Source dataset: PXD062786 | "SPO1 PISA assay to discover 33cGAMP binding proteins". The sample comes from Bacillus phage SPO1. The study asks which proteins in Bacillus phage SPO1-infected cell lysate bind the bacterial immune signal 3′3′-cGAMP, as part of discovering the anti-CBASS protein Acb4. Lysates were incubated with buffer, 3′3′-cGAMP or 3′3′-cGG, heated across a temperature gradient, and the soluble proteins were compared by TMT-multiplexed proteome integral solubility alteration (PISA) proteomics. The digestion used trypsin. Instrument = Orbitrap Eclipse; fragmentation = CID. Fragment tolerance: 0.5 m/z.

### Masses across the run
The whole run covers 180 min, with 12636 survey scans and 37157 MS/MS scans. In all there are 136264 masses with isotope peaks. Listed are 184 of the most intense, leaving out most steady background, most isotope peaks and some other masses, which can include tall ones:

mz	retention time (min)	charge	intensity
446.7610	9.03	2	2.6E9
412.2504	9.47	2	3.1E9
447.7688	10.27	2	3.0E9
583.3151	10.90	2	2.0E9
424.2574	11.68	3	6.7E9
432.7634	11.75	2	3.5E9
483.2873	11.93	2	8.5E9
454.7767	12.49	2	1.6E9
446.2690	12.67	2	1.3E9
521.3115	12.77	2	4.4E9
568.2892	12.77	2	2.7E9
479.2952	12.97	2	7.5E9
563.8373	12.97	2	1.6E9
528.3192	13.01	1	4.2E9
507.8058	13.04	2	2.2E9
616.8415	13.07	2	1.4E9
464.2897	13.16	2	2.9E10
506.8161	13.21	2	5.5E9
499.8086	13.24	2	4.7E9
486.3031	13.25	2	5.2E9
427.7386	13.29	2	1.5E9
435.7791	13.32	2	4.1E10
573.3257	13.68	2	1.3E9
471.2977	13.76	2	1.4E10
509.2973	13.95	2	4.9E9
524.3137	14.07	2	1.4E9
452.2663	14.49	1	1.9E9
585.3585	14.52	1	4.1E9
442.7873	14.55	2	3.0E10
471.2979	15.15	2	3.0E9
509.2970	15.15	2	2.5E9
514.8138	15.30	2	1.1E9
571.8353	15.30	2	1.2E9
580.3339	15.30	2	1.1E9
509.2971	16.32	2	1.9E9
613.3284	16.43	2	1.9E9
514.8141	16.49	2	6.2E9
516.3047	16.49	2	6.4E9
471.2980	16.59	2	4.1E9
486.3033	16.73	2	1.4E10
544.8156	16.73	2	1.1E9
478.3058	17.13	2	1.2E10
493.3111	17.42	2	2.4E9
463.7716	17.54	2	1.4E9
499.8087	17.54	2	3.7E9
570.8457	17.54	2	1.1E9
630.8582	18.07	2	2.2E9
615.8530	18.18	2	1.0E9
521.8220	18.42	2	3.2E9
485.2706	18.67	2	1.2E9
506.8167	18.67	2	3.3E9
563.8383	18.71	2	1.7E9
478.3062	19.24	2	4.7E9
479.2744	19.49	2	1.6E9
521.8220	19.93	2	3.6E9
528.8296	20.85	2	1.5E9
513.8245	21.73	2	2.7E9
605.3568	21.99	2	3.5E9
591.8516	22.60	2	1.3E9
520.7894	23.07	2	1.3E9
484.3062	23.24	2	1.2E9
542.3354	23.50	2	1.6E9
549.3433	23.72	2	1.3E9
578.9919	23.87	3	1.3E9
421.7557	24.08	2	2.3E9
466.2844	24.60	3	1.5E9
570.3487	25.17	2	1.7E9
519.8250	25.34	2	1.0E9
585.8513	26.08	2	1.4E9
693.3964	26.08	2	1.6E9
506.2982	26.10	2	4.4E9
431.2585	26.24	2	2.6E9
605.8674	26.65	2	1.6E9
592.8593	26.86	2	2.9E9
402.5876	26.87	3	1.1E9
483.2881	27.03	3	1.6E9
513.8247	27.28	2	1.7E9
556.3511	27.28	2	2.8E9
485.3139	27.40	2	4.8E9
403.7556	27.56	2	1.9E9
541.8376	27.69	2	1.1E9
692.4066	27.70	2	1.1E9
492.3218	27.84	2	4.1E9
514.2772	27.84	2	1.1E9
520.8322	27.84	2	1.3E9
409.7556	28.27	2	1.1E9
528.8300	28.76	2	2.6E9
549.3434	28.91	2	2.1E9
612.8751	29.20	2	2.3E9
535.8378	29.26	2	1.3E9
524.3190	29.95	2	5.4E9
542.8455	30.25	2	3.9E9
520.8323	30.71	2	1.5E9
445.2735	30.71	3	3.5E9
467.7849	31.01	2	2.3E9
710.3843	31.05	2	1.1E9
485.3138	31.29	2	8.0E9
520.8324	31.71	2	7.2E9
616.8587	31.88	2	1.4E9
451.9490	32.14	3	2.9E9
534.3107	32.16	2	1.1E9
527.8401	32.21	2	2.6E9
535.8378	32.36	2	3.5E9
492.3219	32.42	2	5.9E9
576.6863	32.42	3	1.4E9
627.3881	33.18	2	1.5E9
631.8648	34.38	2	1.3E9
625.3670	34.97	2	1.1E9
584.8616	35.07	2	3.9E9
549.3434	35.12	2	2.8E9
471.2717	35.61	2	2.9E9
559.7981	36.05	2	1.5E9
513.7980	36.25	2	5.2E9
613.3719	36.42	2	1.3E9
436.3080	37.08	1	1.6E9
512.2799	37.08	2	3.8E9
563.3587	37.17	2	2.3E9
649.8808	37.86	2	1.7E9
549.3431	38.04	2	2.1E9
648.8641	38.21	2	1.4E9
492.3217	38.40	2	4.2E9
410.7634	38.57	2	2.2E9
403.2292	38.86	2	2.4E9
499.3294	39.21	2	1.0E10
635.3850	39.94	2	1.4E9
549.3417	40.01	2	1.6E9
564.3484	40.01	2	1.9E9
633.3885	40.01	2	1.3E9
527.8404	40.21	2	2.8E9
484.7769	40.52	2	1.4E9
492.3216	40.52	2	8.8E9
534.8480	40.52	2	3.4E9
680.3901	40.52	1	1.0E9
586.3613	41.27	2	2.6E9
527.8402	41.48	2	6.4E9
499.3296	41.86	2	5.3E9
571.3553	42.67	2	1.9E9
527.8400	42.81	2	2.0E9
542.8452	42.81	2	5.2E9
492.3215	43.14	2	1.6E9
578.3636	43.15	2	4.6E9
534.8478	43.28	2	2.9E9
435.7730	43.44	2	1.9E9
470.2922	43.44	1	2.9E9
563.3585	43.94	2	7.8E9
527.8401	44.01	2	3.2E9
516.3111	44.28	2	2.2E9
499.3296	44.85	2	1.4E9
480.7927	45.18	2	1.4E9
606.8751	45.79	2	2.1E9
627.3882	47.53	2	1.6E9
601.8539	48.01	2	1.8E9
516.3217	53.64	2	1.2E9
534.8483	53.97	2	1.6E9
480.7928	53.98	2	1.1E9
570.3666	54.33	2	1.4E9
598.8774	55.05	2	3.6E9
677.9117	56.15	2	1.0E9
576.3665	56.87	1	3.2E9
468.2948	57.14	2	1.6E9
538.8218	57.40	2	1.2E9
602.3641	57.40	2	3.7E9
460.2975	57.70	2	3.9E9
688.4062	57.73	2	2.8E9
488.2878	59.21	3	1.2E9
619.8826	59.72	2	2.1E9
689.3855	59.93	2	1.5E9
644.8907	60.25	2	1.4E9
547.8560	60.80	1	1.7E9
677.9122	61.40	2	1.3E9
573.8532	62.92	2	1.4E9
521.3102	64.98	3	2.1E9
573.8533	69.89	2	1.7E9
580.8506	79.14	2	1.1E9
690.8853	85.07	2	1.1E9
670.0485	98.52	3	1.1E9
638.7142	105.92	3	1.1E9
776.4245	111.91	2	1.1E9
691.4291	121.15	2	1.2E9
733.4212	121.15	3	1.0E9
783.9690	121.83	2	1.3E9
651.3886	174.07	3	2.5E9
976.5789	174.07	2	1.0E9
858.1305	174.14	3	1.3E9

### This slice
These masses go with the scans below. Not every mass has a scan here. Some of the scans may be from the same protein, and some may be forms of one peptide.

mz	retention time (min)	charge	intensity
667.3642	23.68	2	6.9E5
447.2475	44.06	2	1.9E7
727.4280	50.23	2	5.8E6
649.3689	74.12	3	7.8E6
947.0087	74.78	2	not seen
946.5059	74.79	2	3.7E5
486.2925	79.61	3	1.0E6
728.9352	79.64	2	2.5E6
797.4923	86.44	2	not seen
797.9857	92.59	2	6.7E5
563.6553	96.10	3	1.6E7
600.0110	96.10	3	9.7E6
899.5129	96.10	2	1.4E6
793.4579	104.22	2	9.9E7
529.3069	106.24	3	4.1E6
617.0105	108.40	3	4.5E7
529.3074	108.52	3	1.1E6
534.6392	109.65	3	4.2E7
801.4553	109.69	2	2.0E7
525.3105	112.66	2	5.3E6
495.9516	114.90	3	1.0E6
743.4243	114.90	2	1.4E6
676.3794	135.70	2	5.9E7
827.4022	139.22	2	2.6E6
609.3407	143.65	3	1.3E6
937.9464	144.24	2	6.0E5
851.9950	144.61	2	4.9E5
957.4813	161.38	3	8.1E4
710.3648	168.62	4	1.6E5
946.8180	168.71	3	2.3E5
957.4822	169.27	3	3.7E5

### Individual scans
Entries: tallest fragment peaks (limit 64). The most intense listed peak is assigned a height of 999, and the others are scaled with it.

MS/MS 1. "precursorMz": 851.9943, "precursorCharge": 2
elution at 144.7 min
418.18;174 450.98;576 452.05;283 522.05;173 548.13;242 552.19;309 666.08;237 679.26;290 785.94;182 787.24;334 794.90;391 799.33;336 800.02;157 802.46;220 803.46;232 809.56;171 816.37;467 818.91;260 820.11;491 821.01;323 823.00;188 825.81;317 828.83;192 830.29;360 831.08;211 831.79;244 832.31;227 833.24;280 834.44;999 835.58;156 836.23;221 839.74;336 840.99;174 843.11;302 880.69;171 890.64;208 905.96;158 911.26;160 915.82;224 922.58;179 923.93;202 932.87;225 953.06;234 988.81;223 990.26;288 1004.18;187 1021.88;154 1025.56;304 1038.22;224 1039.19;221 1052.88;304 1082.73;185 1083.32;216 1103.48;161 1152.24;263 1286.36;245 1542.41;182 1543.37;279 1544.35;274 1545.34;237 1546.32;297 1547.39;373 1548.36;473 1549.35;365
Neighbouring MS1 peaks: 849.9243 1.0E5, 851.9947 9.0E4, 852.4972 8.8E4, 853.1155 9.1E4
Assigned peaks: y_1 450.98, y_2 or a_2 552.19, parent-H2O²⁺ 843.11, b_6 1038.22
Ranking: {"(+304.21)-FQTIEDITK(+304.21)": "45%"}

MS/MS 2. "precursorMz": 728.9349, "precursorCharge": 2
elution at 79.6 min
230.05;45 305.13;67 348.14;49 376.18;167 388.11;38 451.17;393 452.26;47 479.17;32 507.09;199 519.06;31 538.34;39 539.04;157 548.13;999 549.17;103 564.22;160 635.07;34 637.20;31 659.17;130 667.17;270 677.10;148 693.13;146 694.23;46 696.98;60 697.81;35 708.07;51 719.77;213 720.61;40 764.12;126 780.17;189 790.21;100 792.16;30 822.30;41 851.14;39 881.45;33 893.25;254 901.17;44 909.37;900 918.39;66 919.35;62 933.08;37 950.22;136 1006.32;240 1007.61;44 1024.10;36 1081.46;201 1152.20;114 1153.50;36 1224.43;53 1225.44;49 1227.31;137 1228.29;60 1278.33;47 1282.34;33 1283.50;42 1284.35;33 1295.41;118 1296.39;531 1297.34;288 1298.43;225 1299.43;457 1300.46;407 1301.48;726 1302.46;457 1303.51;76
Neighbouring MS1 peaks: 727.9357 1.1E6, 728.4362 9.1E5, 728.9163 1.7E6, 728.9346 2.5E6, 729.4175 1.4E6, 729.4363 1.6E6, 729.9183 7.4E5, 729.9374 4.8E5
Assigned peaks: a_1 348.14, b_1 376.18, y_1 451.17, y_1 M+1 452.26, b_2 539.04, y_2 548.13, y_2 M+1 549.17, y_3-H2O 659.17, b_3 667.17, y_3 677.10, parent-H2O²⁺ 719.77, b_4 780.17, y_4 790.21, b_5 909.37, y_5 918.39, b_6 1006.32, y_6 1081.46
Ranking: {"(+304.21)-AYQIEPK(+304.21)": "99%"}

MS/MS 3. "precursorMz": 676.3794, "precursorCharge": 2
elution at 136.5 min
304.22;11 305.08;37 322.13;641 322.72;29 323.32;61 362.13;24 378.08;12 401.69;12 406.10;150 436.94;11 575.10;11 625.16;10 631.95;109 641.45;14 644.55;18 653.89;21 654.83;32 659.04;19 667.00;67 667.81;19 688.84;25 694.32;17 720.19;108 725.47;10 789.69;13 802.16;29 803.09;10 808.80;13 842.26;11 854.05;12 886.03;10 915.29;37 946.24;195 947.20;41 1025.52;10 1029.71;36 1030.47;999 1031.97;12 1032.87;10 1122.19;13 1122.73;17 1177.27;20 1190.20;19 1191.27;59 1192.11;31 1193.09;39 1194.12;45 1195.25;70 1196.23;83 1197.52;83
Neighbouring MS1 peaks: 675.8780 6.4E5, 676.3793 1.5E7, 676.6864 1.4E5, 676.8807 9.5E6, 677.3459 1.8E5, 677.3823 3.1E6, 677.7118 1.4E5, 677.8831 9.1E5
Assigned peaks: y_2-NH3 305.08, y_2 322.13, b_1 406.10, b_3 631.95, y_6 720.19, b_5 802.16, b_5 M+1 803.09, b_6 915.29, y_8 946.24, y_8 M+1 947.20, b_7 1030.47
Ranking: {"(+304.21)-TPEGLLDFR": "95%"}

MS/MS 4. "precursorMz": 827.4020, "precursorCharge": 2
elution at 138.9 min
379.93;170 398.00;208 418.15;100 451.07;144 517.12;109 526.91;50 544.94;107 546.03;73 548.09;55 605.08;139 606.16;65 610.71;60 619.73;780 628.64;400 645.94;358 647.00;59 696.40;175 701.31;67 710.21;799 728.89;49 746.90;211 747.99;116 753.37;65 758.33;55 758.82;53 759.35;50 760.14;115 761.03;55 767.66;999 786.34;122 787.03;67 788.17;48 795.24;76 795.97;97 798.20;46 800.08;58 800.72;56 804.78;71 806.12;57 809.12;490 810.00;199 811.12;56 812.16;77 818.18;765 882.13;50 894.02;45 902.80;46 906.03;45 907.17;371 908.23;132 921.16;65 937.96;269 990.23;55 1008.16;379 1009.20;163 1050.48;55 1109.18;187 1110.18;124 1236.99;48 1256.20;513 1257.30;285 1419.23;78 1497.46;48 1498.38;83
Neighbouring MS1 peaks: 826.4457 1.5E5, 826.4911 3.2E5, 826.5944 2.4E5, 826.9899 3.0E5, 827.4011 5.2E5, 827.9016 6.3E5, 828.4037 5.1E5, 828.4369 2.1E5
Assigned peaks: y_3-H2O 379.93, y_3 398.00, b_1 418.15, b_2 517.12, y_4-H2O 526.91, y_4 544.94, y_5 645.94, y_5 M+1 647.00, y_6-H2O 728.89, y_6 746.90, y_6 M+1 747.99, b_4 760.14, b_4 M+1 761.03, parent-H2O²⁺ 818.18, y_7 894.02, b_5 907.17, b_5 M+1 908.23, y_8 or b_6 1008.16, b_7 1109.18, b_7 M+1 1110.18, b_8 1256.20, b_8 M+1 1257.30, b_9 1419.23
Ranking: {"(+304.21)-LVENFTTM(+15.99)YDT": "99%"}

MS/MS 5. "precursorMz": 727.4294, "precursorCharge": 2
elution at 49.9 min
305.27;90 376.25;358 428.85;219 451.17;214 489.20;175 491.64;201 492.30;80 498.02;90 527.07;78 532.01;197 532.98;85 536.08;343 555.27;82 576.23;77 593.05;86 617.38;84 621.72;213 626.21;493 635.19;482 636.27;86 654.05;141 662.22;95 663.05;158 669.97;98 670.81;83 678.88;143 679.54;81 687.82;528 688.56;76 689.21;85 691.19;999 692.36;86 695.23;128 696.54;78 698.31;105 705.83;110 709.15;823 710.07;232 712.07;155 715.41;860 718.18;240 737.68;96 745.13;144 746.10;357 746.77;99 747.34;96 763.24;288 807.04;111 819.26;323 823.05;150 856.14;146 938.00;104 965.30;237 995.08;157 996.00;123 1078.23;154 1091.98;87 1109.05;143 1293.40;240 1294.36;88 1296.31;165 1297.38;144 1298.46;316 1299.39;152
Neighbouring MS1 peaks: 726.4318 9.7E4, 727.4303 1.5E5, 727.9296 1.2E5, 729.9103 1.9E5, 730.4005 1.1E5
Assigned peaks: b_1 376.25, y_1 451.17, b_2 489.20, b_3 576.23, y_3 635.19, y_3 M+1 636.27, b_4 691.19, b_4 M+1 692.36, parent-H2O²⁺ 718.18, y_4 763.24, b_5 819.26, y_6 965.30
Ranking: {"(+304.21)-AISDQPSK(+304.21)": "75%"}

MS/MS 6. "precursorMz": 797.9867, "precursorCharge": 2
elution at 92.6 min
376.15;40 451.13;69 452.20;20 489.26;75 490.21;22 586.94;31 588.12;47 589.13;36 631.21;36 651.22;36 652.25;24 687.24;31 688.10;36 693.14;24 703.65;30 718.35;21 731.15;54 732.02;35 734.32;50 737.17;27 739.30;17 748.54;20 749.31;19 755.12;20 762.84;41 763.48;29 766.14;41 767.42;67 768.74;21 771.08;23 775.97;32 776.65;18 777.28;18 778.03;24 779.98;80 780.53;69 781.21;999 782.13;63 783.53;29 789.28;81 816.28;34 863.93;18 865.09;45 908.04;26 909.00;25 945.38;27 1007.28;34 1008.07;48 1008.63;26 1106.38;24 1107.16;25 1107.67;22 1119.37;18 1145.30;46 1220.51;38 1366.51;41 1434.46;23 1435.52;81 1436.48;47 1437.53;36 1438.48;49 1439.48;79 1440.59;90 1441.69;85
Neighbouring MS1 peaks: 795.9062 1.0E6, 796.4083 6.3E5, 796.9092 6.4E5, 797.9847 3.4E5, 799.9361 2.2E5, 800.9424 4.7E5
Assigned peaks: b_1 376.15, y_1 451.13, y_1 M+1 452.20, b_2 489.26, b_2 M+1 490.21, y_3 651.22, b_4 687.24, y_4 779.98, y_7 1106.38
Ranking: {"(+304.21)-AIVVQEAQ(+0.98)K(+304.21)": "65%", "(+304.21)-AIVVQ(+0.98)EAQK(+304.21)": "5%"}
The peaks do not settle the modification site.

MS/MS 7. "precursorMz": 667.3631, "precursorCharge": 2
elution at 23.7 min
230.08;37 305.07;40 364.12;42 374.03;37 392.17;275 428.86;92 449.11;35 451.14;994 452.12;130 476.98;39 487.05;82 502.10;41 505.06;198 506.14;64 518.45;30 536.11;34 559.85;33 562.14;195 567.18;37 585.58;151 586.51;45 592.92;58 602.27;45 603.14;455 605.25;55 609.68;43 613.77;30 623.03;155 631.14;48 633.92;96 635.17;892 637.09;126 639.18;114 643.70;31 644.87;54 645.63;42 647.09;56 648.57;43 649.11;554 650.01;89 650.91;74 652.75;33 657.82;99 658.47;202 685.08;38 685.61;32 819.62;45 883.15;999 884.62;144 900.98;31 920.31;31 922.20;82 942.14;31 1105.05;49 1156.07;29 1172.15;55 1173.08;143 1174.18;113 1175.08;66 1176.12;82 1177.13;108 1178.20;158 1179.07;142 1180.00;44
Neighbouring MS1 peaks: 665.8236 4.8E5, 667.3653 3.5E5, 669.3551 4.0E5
Assigned peaks: -
Ranking: no confident match

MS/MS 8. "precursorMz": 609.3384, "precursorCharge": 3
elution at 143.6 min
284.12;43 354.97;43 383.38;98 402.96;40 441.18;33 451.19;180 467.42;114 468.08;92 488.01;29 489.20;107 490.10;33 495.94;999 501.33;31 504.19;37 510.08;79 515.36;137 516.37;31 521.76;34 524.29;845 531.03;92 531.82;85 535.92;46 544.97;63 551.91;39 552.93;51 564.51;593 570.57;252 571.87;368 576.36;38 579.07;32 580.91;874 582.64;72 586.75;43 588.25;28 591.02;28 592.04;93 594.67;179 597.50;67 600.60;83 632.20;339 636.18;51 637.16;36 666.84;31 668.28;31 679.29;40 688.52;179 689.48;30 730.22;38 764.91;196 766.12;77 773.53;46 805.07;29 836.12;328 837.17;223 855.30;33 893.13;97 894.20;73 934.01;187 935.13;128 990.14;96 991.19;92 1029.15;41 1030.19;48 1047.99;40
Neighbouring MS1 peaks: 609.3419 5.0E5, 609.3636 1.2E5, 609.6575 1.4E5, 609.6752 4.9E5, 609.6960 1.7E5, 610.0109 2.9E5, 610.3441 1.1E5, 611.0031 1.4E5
Assigned peaks: b_6²⁺ 467.42, b_2 489.20, b_2 M+1 490.10, y_8²⁺ 495.94, b_7²⁺ 515.36, y_9²⁺ 531.03, b_3 636.18, b_5 836.12, b_5 M+1 837.17, y_7 893.13, y_8 990.14, b_7 1030.19
Ranking: {"(+304.21)-ALFEAPPELIHER": "75%"}

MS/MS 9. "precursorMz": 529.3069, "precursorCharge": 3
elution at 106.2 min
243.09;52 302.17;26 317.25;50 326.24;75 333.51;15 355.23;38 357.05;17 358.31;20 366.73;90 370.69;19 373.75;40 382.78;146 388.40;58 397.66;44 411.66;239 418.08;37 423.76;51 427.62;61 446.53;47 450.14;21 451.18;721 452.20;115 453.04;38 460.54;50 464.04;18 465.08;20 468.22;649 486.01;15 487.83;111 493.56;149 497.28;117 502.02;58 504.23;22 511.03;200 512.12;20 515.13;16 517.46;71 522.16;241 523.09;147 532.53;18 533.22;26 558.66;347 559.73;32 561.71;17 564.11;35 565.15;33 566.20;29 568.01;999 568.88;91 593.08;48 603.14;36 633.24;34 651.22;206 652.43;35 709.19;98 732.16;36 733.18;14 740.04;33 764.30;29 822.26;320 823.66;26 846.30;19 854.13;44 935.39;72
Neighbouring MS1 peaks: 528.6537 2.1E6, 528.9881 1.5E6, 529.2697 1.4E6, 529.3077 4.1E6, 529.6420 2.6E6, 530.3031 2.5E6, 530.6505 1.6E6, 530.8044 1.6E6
Assigned peaks: b_4²⁺ 355.23, y_4²⁺ 382.78, b_5²⁺ 411.66, y_1 451.18, y_1 M+1 452.20, b_6²⁺ 468.22, y_2-H2O 504.23, y_2 522.16, y_8²⁺ or b_8²⁺ 568.01, y_3-H2O 633.24, y_3 651.22, b_4 709.19, y_4 764.30, b_5 822.26, b_6 935.39
Ranking: {"(+304.21)-M(+15.99)ADAILEAK(+304.21)": "99%"}

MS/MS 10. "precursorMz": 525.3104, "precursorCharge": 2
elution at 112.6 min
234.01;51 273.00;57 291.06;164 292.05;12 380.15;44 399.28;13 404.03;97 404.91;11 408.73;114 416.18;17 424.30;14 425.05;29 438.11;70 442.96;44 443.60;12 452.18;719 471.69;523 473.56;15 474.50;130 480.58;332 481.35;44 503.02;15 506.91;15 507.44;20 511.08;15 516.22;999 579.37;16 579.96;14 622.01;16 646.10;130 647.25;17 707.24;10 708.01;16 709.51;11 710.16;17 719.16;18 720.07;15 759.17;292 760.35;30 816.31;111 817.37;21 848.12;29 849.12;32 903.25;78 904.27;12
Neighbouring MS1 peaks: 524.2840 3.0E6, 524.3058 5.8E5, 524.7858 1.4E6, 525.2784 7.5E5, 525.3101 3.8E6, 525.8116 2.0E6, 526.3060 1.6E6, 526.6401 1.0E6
Assigned peaks: y_3 234.01, y_4-H2O 273.00, y_4 291.06, y_5 or b_1 404.03, parent-H2O²⁺ 516.22, y_7 or b_3 646.10, b_4 759.17, b_4 M+1 760.35, b_5 816.31, b_5 M+1 817.37, b_6 903.25, b_6 M+1 904.27
Ranking: {"(+304.21)-VEILGSGA": "99%"}

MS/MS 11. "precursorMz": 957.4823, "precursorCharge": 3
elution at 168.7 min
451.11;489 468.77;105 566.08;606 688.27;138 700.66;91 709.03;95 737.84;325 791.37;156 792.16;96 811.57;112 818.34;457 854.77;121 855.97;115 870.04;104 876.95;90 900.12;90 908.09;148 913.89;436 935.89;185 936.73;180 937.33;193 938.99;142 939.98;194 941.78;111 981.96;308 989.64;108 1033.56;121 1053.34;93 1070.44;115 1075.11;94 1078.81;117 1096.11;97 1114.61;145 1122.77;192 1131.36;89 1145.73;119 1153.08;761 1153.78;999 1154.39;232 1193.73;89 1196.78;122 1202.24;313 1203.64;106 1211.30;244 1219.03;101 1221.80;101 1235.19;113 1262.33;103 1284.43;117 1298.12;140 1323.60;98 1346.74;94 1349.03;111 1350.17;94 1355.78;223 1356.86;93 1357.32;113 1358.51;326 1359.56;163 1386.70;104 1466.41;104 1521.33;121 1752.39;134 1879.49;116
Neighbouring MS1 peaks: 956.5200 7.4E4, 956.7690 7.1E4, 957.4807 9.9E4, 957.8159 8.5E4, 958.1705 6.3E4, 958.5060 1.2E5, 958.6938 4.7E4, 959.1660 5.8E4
Assigned peaks: -
Ranking: no confident match

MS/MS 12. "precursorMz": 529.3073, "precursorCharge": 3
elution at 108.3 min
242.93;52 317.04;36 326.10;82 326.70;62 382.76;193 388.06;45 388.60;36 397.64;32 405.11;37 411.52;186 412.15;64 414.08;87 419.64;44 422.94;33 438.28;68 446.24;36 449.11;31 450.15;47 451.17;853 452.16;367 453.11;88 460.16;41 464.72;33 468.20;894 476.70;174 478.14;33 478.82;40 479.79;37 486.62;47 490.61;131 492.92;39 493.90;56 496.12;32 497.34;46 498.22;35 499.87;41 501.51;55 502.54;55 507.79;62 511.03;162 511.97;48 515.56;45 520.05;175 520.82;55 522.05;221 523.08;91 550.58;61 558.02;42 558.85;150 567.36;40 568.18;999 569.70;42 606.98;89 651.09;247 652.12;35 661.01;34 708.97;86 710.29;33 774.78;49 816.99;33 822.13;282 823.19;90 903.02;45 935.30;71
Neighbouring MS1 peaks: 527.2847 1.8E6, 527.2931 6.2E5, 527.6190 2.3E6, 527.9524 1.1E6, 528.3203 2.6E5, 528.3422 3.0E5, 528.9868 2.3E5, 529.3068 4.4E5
Same precursor as scan 9, but 2 min later. Recurring here: scan 9's b_5, b_5²⁺, b_6, b_6²⁺, y_1, y_2, y_3 and y_4²⁺.
Assigned peaks: y_3²⁺ 326.10, y_4²⁺ 382.76, b_5²⁺ 411.52, y_1 451.17, b_6²⁺ 468.20, y_2 522.05, b_8²⁺ or y_8²⁺ 568.18, y_3 651.09, y_3 M+1 652.12, b_4 708.97, b_5 822.13, b_5 M+1 823.19, b_6 935.30
Ranking: {"(+304.21)-M(+15.99)ADAILEAK(+304.21)": "98%"}

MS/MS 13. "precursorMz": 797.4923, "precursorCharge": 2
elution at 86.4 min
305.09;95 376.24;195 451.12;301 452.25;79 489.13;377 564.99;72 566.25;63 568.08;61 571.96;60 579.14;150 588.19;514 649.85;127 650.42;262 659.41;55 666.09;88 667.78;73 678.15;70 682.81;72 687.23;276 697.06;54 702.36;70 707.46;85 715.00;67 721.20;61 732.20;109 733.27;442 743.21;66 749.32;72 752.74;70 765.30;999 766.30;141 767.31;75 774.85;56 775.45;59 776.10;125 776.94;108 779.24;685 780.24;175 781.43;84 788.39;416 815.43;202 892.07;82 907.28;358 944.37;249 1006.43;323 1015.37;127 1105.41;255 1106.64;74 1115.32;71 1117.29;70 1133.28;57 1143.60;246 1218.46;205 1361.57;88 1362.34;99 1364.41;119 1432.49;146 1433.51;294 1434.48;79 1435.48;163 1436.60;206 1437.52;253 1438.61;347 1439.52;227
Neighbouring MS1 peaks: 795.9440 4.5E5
Assigned peaks: b_1 376.24, y_1 451.12, y_1 M+1 452.25, b_2 489.13, y_2 579.14, b_3 588.19, y_3 650.42, b_4 687.23, y_4 779.24, y_4 M+1 780.24, parent-H2O²⁺ 788.39, b_5 815.43, y_5 907.28, b_6 944.37, y_6 1006.43, b_7 1015.37, y_7 1105.41, b_8 1143.60, y_8 1218.46
Ranking: {"(+304.21)-AIVVQEAQK(+304.21)": "99%"}

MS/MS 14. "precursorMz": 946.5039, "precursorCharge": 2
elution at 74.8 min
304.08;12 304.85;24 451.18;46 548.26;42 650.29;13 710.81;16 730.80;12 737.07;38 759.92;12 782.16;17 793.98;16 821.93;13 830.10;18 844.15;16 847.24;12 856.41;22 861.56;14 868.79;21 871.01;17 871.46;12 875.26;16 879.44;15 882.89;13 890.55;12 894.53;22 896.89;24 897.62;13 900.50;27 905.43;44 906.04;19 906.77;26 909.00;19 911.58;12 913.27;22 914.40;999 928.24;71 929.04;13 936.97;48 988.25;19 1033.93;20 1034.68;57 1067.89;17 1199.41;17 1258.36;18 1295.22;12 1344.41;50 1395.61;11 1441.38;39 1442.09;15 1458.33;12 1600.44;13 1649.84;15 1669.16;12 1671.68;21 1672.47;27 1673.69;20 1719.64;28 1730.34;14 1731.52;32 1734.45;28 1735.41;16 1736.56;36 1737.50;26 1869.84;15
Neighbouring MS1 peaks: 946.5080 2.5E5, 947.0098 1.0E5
Assigned peaks: y_1 451.18, b_2 548.26, y_4 737.07, y_9 1344.41
Ranking: {"(+304.21)-QDM(+15.99)YPLSSAQK(+304.21)": "90%"}

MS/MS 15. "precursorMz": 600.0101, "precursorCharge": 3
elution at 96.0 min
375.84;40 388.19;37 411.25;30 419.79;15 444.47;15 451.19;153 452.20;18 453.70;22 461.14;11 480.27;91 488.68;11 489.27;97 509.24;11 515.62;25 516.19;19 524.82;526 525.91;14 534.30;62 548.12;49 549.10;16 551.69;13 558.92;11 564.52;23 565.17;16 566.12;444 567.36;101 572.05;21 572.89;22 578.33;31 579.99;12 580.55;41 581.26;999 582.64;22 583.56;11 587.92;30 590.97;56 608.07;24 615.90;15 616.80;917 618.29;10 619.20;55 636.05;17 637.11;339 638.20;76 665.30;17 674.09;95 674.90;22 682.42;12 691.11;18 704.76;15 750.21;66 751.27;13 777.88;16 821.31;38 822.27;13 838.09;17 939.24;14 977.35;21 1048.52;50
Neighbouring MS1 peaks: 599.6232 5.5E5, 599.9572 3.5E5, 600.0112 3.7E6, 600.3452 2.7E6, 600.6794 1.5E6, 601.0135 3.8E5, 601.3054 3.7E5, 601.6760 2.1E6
Assigned peaks: y_5²⁺ 411.25, y_1 451.19, y_1 M+1 452.20, b_6²⁺ 453.70, b_7-H2O²⁺ 480.27, b_7²⁺ 489.27, b_8-H2O²⁺ 515.62, b_8²⁺ 524.82, y_2-H2O 548.12, y_2-H2O M+1 549.10, y_2 566.12, b_9²⁺ 581.26, b_10²⁺ 616.80, y_3-H2O 619.20, y_3 637.11, y_3 M+1 638.20, b_11²⁺ 674.09, y_4 750.21, y_4 M+1 751.27, y_5 821.31, y_5 M+1 822.27, b_7 977.35, b_8 1048.52
Ranking: {"(+304.21)-DISANTAAIADK(+304.21)": "99%"}

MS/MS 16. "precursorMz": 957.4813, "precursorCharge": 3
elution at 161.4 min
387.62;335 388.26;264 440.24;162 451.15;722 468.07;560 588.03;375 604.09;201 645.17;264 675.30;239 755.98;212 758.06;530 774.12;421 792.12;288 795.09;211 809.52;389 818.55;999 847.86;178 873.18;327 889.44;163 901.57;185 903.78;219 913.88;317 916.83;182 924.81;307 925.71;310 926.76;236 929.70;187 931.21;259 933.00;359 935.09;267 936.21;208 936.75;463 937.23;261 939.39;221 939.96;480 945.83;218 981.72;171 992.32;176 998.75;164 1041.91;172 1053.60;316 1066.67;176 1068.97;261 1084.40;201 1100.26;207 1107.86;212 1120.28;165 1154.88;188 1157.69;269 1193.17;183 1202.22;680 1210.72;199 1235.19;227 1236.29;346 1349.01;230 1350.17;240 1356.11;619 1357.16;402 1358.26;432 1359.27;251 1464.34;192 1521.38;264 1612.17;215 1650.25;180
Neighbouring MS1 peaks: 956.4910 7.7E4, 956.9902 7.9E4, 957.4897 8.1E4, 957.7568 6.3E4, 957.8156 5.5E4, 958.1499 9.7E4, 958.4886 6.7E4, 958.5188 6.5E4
Assigned peaks: y_4²⁺ 387.62, y_1 451.15, b_1 468.07, y_2 588.03, y_3 645.17, y_4 774.12, y_11²⁺ 818.55, b_13-H2O²⁺ 873.18, b_14²⁺ 939.96, y_5 992.32, b_7 1120.28, y_18²⁺ 1202.22, b_18²⁺ 1210.72, y_8 1350.17
Ranking: {"(+304.21)-YPIISIEDGLDENDW(+31.99)EGHK(+304.21)": "90%"}

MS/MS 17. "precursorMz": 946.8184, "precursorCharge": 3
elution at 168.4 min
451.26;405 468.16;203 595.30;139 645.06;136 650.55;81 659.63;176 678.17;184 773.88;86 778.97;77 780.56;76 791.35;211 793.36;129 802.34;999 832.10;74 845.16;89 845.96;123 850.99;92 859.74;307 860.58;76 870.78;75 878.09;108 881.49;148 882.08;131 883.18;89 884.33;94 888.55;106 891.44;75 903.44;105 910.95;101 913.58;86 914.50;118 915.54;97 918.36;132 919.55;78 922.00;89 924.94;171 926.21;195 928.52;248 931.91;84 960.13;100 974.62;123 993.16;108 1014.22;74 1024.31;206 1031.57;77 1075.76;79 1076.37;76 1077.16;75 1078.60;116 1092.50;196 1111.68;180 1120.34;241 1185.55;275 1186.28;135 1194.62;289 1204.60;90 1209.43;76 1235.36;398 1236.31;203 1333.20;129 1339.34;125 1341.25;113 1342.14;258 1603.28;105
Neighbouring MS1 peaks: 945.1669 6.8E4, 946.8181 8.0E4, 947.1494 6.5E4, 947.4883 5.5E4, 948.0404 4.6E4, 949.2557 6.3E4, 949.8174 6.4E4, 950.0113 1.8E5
Compared with scan 16, the neutral mass is about 31.99 Da lighter. Recurring here: scan 16's b_1, b_7, y_1 and y_3. Moved by the same mass, divided by the ion's charge: that scan's b_18²⁺ to 1194.62, y_5 to 960.13, y_11²⁺ to 802.34.
Assigned peaks: y_1 451.26, b_1 468.16, y_7²⁺ 595.30, y_3 645.06, y_8²⁺ 659.63, b_3 678.17, y_10²⁺ 773.88, b_4 791.35, y_11-H2O²⁺ 793.36, y_11²⁺ 802.34, y_12²⁺ 859.74, y_5 960.13, a_7 1092.50, b_7 1120.34, b_18²⁺ 1194.62, b_8 1235.36, b_8 M+1 1236.31
Ranking: {"(+304.21)-YPIISIEDGLDENDWEGHK(+304.21)": "99%"}

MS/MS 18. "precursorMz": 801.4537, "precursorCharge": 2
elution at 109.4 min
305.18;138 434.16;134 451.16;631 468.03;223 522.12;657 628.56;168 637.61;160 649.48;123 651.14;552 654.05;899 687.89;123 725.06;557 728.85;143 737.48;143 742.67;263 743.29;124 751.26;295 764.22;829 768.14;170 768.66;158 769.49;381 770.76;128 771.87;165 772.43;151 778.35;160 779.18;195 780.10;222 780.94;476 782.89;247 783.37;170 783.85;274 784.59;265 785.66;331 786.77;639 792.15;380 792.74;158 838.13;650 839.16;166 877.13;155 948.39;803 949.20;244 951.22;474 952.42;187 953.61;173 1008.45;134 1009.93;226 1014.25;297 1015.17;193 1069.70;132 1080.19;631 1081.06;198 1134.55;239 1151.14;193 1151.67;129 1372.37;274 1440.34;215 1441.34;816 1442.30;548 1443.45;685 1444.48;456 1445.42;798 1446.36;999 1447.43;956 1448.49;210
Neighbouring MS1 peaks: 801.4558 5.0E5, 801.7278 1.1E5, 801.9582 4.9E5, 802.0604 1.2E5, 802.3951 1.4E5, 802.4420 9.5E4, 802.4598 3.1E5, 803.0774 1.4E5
Against scan 12, this peptide measures about 15.99 Da heavier. Shared peaks include that scan's y_1, y_2 and y_3. Shifted by that mass: scan 12's b_4 to 725.06, b_5 to 838.13, b_6 to 951.22.
Assigned peaks: y_1 451.16, b_1 468.03, y_2 522.12, y_3 651.14, b_3 654.05, b_4 725.06, y_4 764.22, parent-H2O²⁺ 792.15, b_5 838.13, b_5 M+1 839.16, y_6 948.39, y_6 M+1 949.20, b_6 951.22, b_7 1080.19, b_7 M+1 1081.06, y_8 1134.55
Ranking: {"(+304.21)-M(+31.99)ADAILEAK(+304.21)": "90%"}

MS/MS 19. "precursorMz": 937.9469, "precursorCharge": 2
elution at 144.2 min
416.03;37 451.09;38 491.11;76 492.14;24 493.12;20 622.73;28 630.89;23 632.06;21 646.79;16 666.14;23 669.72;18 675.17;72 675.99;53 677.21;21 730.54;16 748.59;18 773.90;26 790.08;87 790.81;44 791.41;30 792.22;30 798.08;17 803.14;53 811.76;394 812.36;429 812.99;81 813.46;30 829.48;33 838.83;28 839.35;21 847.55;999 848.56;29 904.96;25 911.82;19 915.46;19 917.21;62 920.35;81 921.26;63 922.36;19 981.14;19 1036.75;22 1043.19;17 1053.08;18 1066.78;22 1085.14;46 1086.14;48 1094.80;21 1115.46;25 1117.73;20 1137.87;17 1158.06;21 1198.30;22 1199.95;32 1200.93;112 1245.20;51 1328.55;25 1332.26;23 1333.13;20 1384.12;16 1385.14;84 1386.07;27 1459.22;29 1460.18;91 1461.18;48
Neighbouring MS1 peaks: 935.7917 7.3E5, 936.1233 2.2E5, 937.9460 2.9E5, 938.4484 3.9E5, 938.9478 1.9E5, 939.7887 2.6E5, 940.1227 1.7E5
Assigned peaks: y_3 416.03, b_1 491.11, b_1 M+1 492.14, b_3 675.17, b_4 790.08, b_7 1115.46
Ranking: {"(+304.21)-WALDPNNESQYAY": "60%"}

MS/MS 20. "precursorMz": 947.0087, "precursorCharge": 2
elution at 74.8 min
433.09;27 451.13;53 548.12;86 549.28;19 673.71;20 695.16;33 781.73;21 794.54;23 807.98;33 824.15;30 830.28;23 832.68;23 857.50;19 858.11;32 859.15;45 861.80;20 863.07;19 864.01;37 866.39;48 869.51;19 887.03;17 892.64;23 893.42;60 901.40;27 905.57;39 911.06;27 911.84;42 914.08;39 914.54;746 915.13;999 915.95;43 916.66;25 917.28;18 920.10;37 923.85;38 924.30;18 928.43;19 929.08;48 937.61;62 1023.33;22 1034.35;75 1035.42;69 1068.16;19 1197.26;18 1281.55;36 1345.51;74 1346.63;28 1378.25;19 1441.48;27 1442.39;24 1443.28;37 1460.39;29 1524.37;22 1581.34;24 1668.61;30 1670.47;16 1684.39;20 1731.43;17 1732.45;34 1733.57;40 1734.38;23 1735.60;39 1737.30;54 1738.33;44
Assigned peaks: y_1 451.13, b_2 548.12, b_2 M+1 549.28, b_3 695.16, a_4 830.28, b_4 858.11, y_7 1034.35
Ranking: {"(+304.21)-QDM(+15.99)YPLSSAQK(+304.21) via the M+1 peak": "65%"}

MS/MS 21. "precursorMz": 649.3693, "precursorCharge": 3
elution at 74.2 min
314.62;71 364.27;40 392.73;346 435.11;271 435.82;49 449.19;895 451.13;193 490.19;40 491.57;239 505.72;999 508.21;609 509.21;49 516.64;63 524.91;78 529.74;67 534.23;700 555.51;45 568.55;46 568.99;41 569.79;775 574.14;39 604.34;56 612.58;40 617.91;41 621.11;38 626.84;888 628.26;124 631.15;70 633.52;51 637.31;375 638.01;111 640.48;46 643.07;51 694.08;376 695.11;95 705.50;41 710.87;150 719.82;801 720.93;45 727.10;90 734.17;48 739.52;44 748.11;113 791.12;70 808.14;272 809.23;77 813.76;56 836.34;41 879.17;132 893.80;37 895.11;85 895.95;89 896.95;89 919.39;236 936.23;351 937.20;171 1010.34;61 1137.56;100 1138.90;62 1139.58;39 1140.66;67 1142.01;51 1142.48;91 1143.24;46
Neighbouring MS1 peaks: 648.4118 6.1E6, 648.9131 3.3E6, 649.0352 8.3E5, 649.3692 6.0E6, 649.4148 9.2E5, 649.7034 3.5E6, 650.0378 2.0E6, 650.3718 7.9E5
Assigned peaks: b_3²⁺ 314.62, b_5²⁺ 392.73, b_6²⁺ 449.19, y_1 451.13, y_2-H2O 490.19, b_7²⁺ 505.72, y_2 508.21, y_2 M+1 509.21, b_8²⁺ 534.23, b_9²⁺ 569.79, b_10²⁺ 626.84, b_3 628.26, y_3 637.31, y_4 694.08, y_4 M+1 695.11, b_12-H2O²⁺ 710.87, b_12²⁺ 719.82, b_4 727.10, b_13²⁺ 748.11, y_5 808.14, y_5 M+1 809.23, y_6 879.17, y_7-NH3 919.39, y_7 936.23, y_7 M+1 937.20, b_7 1010.34
Ranking: {"(+304.21)-GEHVGLIGANGEGK(+304.21)": "99%"}

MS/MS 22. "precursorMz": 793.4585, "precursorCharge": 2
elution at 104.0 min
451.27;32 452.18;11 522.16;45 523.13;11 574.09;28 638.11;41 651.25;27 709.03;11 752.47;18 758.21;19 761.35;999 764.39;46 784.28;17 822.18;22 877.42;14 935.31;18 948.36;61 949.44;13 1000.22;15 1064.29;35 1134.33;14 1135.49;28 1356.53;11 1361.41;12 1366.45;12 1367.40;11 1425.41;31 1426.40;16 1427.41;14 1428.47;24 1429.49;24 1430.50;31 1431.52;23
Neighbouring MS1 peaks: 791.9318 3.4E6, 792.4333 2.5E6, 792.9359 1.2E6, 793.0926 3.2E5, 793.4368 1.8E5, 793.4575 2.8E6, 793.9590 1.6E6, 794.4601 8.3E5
Same neutral mass as scan 12, in a different charge state, but 4 min earlier. The peaks in common include that scan's b_5, b_6, y_1, y_2 and y_3.
Assigned peaks: y_1 451.27, y_2 522.16, b_3 638.11, y_3 651.25, y_4 764.39, b_5 822.18, b_6 935.31, y_6 948.36, y_6 M+1 949.44, b_7 1064.29, b_8 1135.49
Ranking: {"(+304.21)-M(+15.99)ADAILEAK(+304.21)": "99%"}

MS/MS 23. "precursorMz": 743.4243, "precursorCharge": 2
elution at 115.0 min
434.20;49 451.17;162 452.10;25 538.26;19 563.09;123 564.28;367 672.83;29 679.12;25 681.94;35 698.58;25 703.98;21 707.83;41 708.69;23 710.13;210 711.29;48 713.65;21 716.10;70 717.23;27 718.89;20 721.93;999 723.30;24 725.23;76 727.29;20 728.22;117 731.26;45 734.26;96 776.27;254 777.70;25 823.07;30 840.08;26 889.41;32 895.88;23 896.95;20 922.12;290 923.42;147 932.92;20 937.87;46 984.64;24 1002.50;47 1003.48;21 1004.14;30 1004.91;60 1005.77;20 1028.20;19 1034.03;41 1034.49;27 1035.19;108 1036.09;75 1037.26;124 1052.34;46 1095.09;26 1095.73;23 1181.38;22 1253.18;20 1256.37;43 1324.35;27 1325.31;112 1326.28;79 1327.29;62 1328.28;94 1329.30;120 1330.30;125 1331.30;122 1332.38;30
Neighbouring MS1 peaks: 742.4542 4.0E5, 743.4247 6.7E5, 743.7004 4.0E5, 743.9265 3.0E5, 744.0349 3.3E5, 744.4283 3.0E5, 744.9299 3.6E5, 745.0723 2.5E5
Assigned peaks: y_1 451.17, y_1 M+1 452.10, b_2 563.09, y_2 564.28, y_3 679.12, b_3 710.13, b_3 M+1 711.29, parent-H2O²⁺ 734.26, y_4 776.27, b_5 922.12, y_5 923.42, y_6-H2O 1034.49, b_6 1035.19, b_6 M+1 1036.09, y_6 1052.34
Ranking: {"(+304.21)-EEFPDLK(+304.21)": "99%"}

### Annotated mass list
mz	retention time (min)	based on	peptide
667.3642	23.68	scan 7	unknown
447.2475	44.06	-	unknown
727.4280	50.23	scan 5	(+304.21)-AISDQPSK(+304.21) (uncertain)
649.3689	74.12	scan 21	(+304.21)-GEHVGLIGANGEGK(+304.21)
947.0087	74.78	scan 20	(+304.21)-QDM(+15.99)YPLSSAQK(+304.21) via the M+1 peak (uncertain)
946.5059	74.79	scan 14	(+304.21)-QDM(+15.99)YPLSSAQK(+304.21)
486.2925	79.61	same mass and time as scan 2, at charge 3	(+304.21)-AYQIEPK(+304.21)
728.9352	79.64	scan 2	(+304.21)-AYQIEPK(+304.21)
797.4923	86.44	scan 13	(+304.21)-AIVVQEAQK(+304.21)
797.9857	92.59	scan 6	(+304.21)-AIVVQEAQ(+0.98)K(+304.21) (uncertain)
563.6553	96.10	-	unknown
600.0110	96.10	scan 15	(+304.21)-DISANTAAIADK(+304.21)
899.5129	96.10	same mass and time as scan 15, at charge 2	(+304.21)-DISANTAAIADK(+304.21)
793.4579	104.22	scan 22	(+304.21)-M(+15.99)ADAILEAK(+304.21)
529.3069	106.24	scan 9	(+304.21)-M(+15.99)ADAILEAK(+304.21)
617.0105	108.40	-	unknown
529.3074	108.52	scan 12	(+304.21)-M(+15.99)ADAILEAK(+304.21)
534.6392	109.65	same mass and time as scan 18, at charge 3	(+304.21)-M(+31.99)ADAILEAK(+304.21)
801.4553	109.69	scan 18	(+304.21)-M(+31.99)ADAILEAK(+304.21)
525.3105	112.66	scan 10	(+304.21)-VEILGSGA
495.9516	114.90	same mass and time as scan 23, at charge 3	(+304.21)-EEFPDLK(+304.21)
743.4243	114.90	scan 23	(+304.21)-EEFPDLK(+304.21)
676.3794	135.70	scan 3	(+304.21)-TPEGLLDFR
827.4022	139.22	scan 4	(+304.21)-LVENFTTM(+15.99)YDT
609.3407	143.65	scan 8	(+304.21)-ALFEAPPELIHER (uncertain)
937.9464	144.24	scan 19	(+304.21)-WALDPNNESQYAY (uncertain)
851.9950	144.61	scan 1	(+304.21)-FQTIEDITK(+304.21) (only a guess)
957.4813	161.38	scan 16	(+304.21)-YPIISIEDGLDENDW(+31.99)EGHK(+304.21)
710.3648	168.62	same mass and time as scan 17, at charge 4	(+304.21)-YPIISIEDGLDENDWEGHK(+304.21)
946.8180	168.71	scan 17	(+304.21)-YPIISIEDGLDENDWEGHK(+304.21)
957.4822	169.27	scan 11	unknown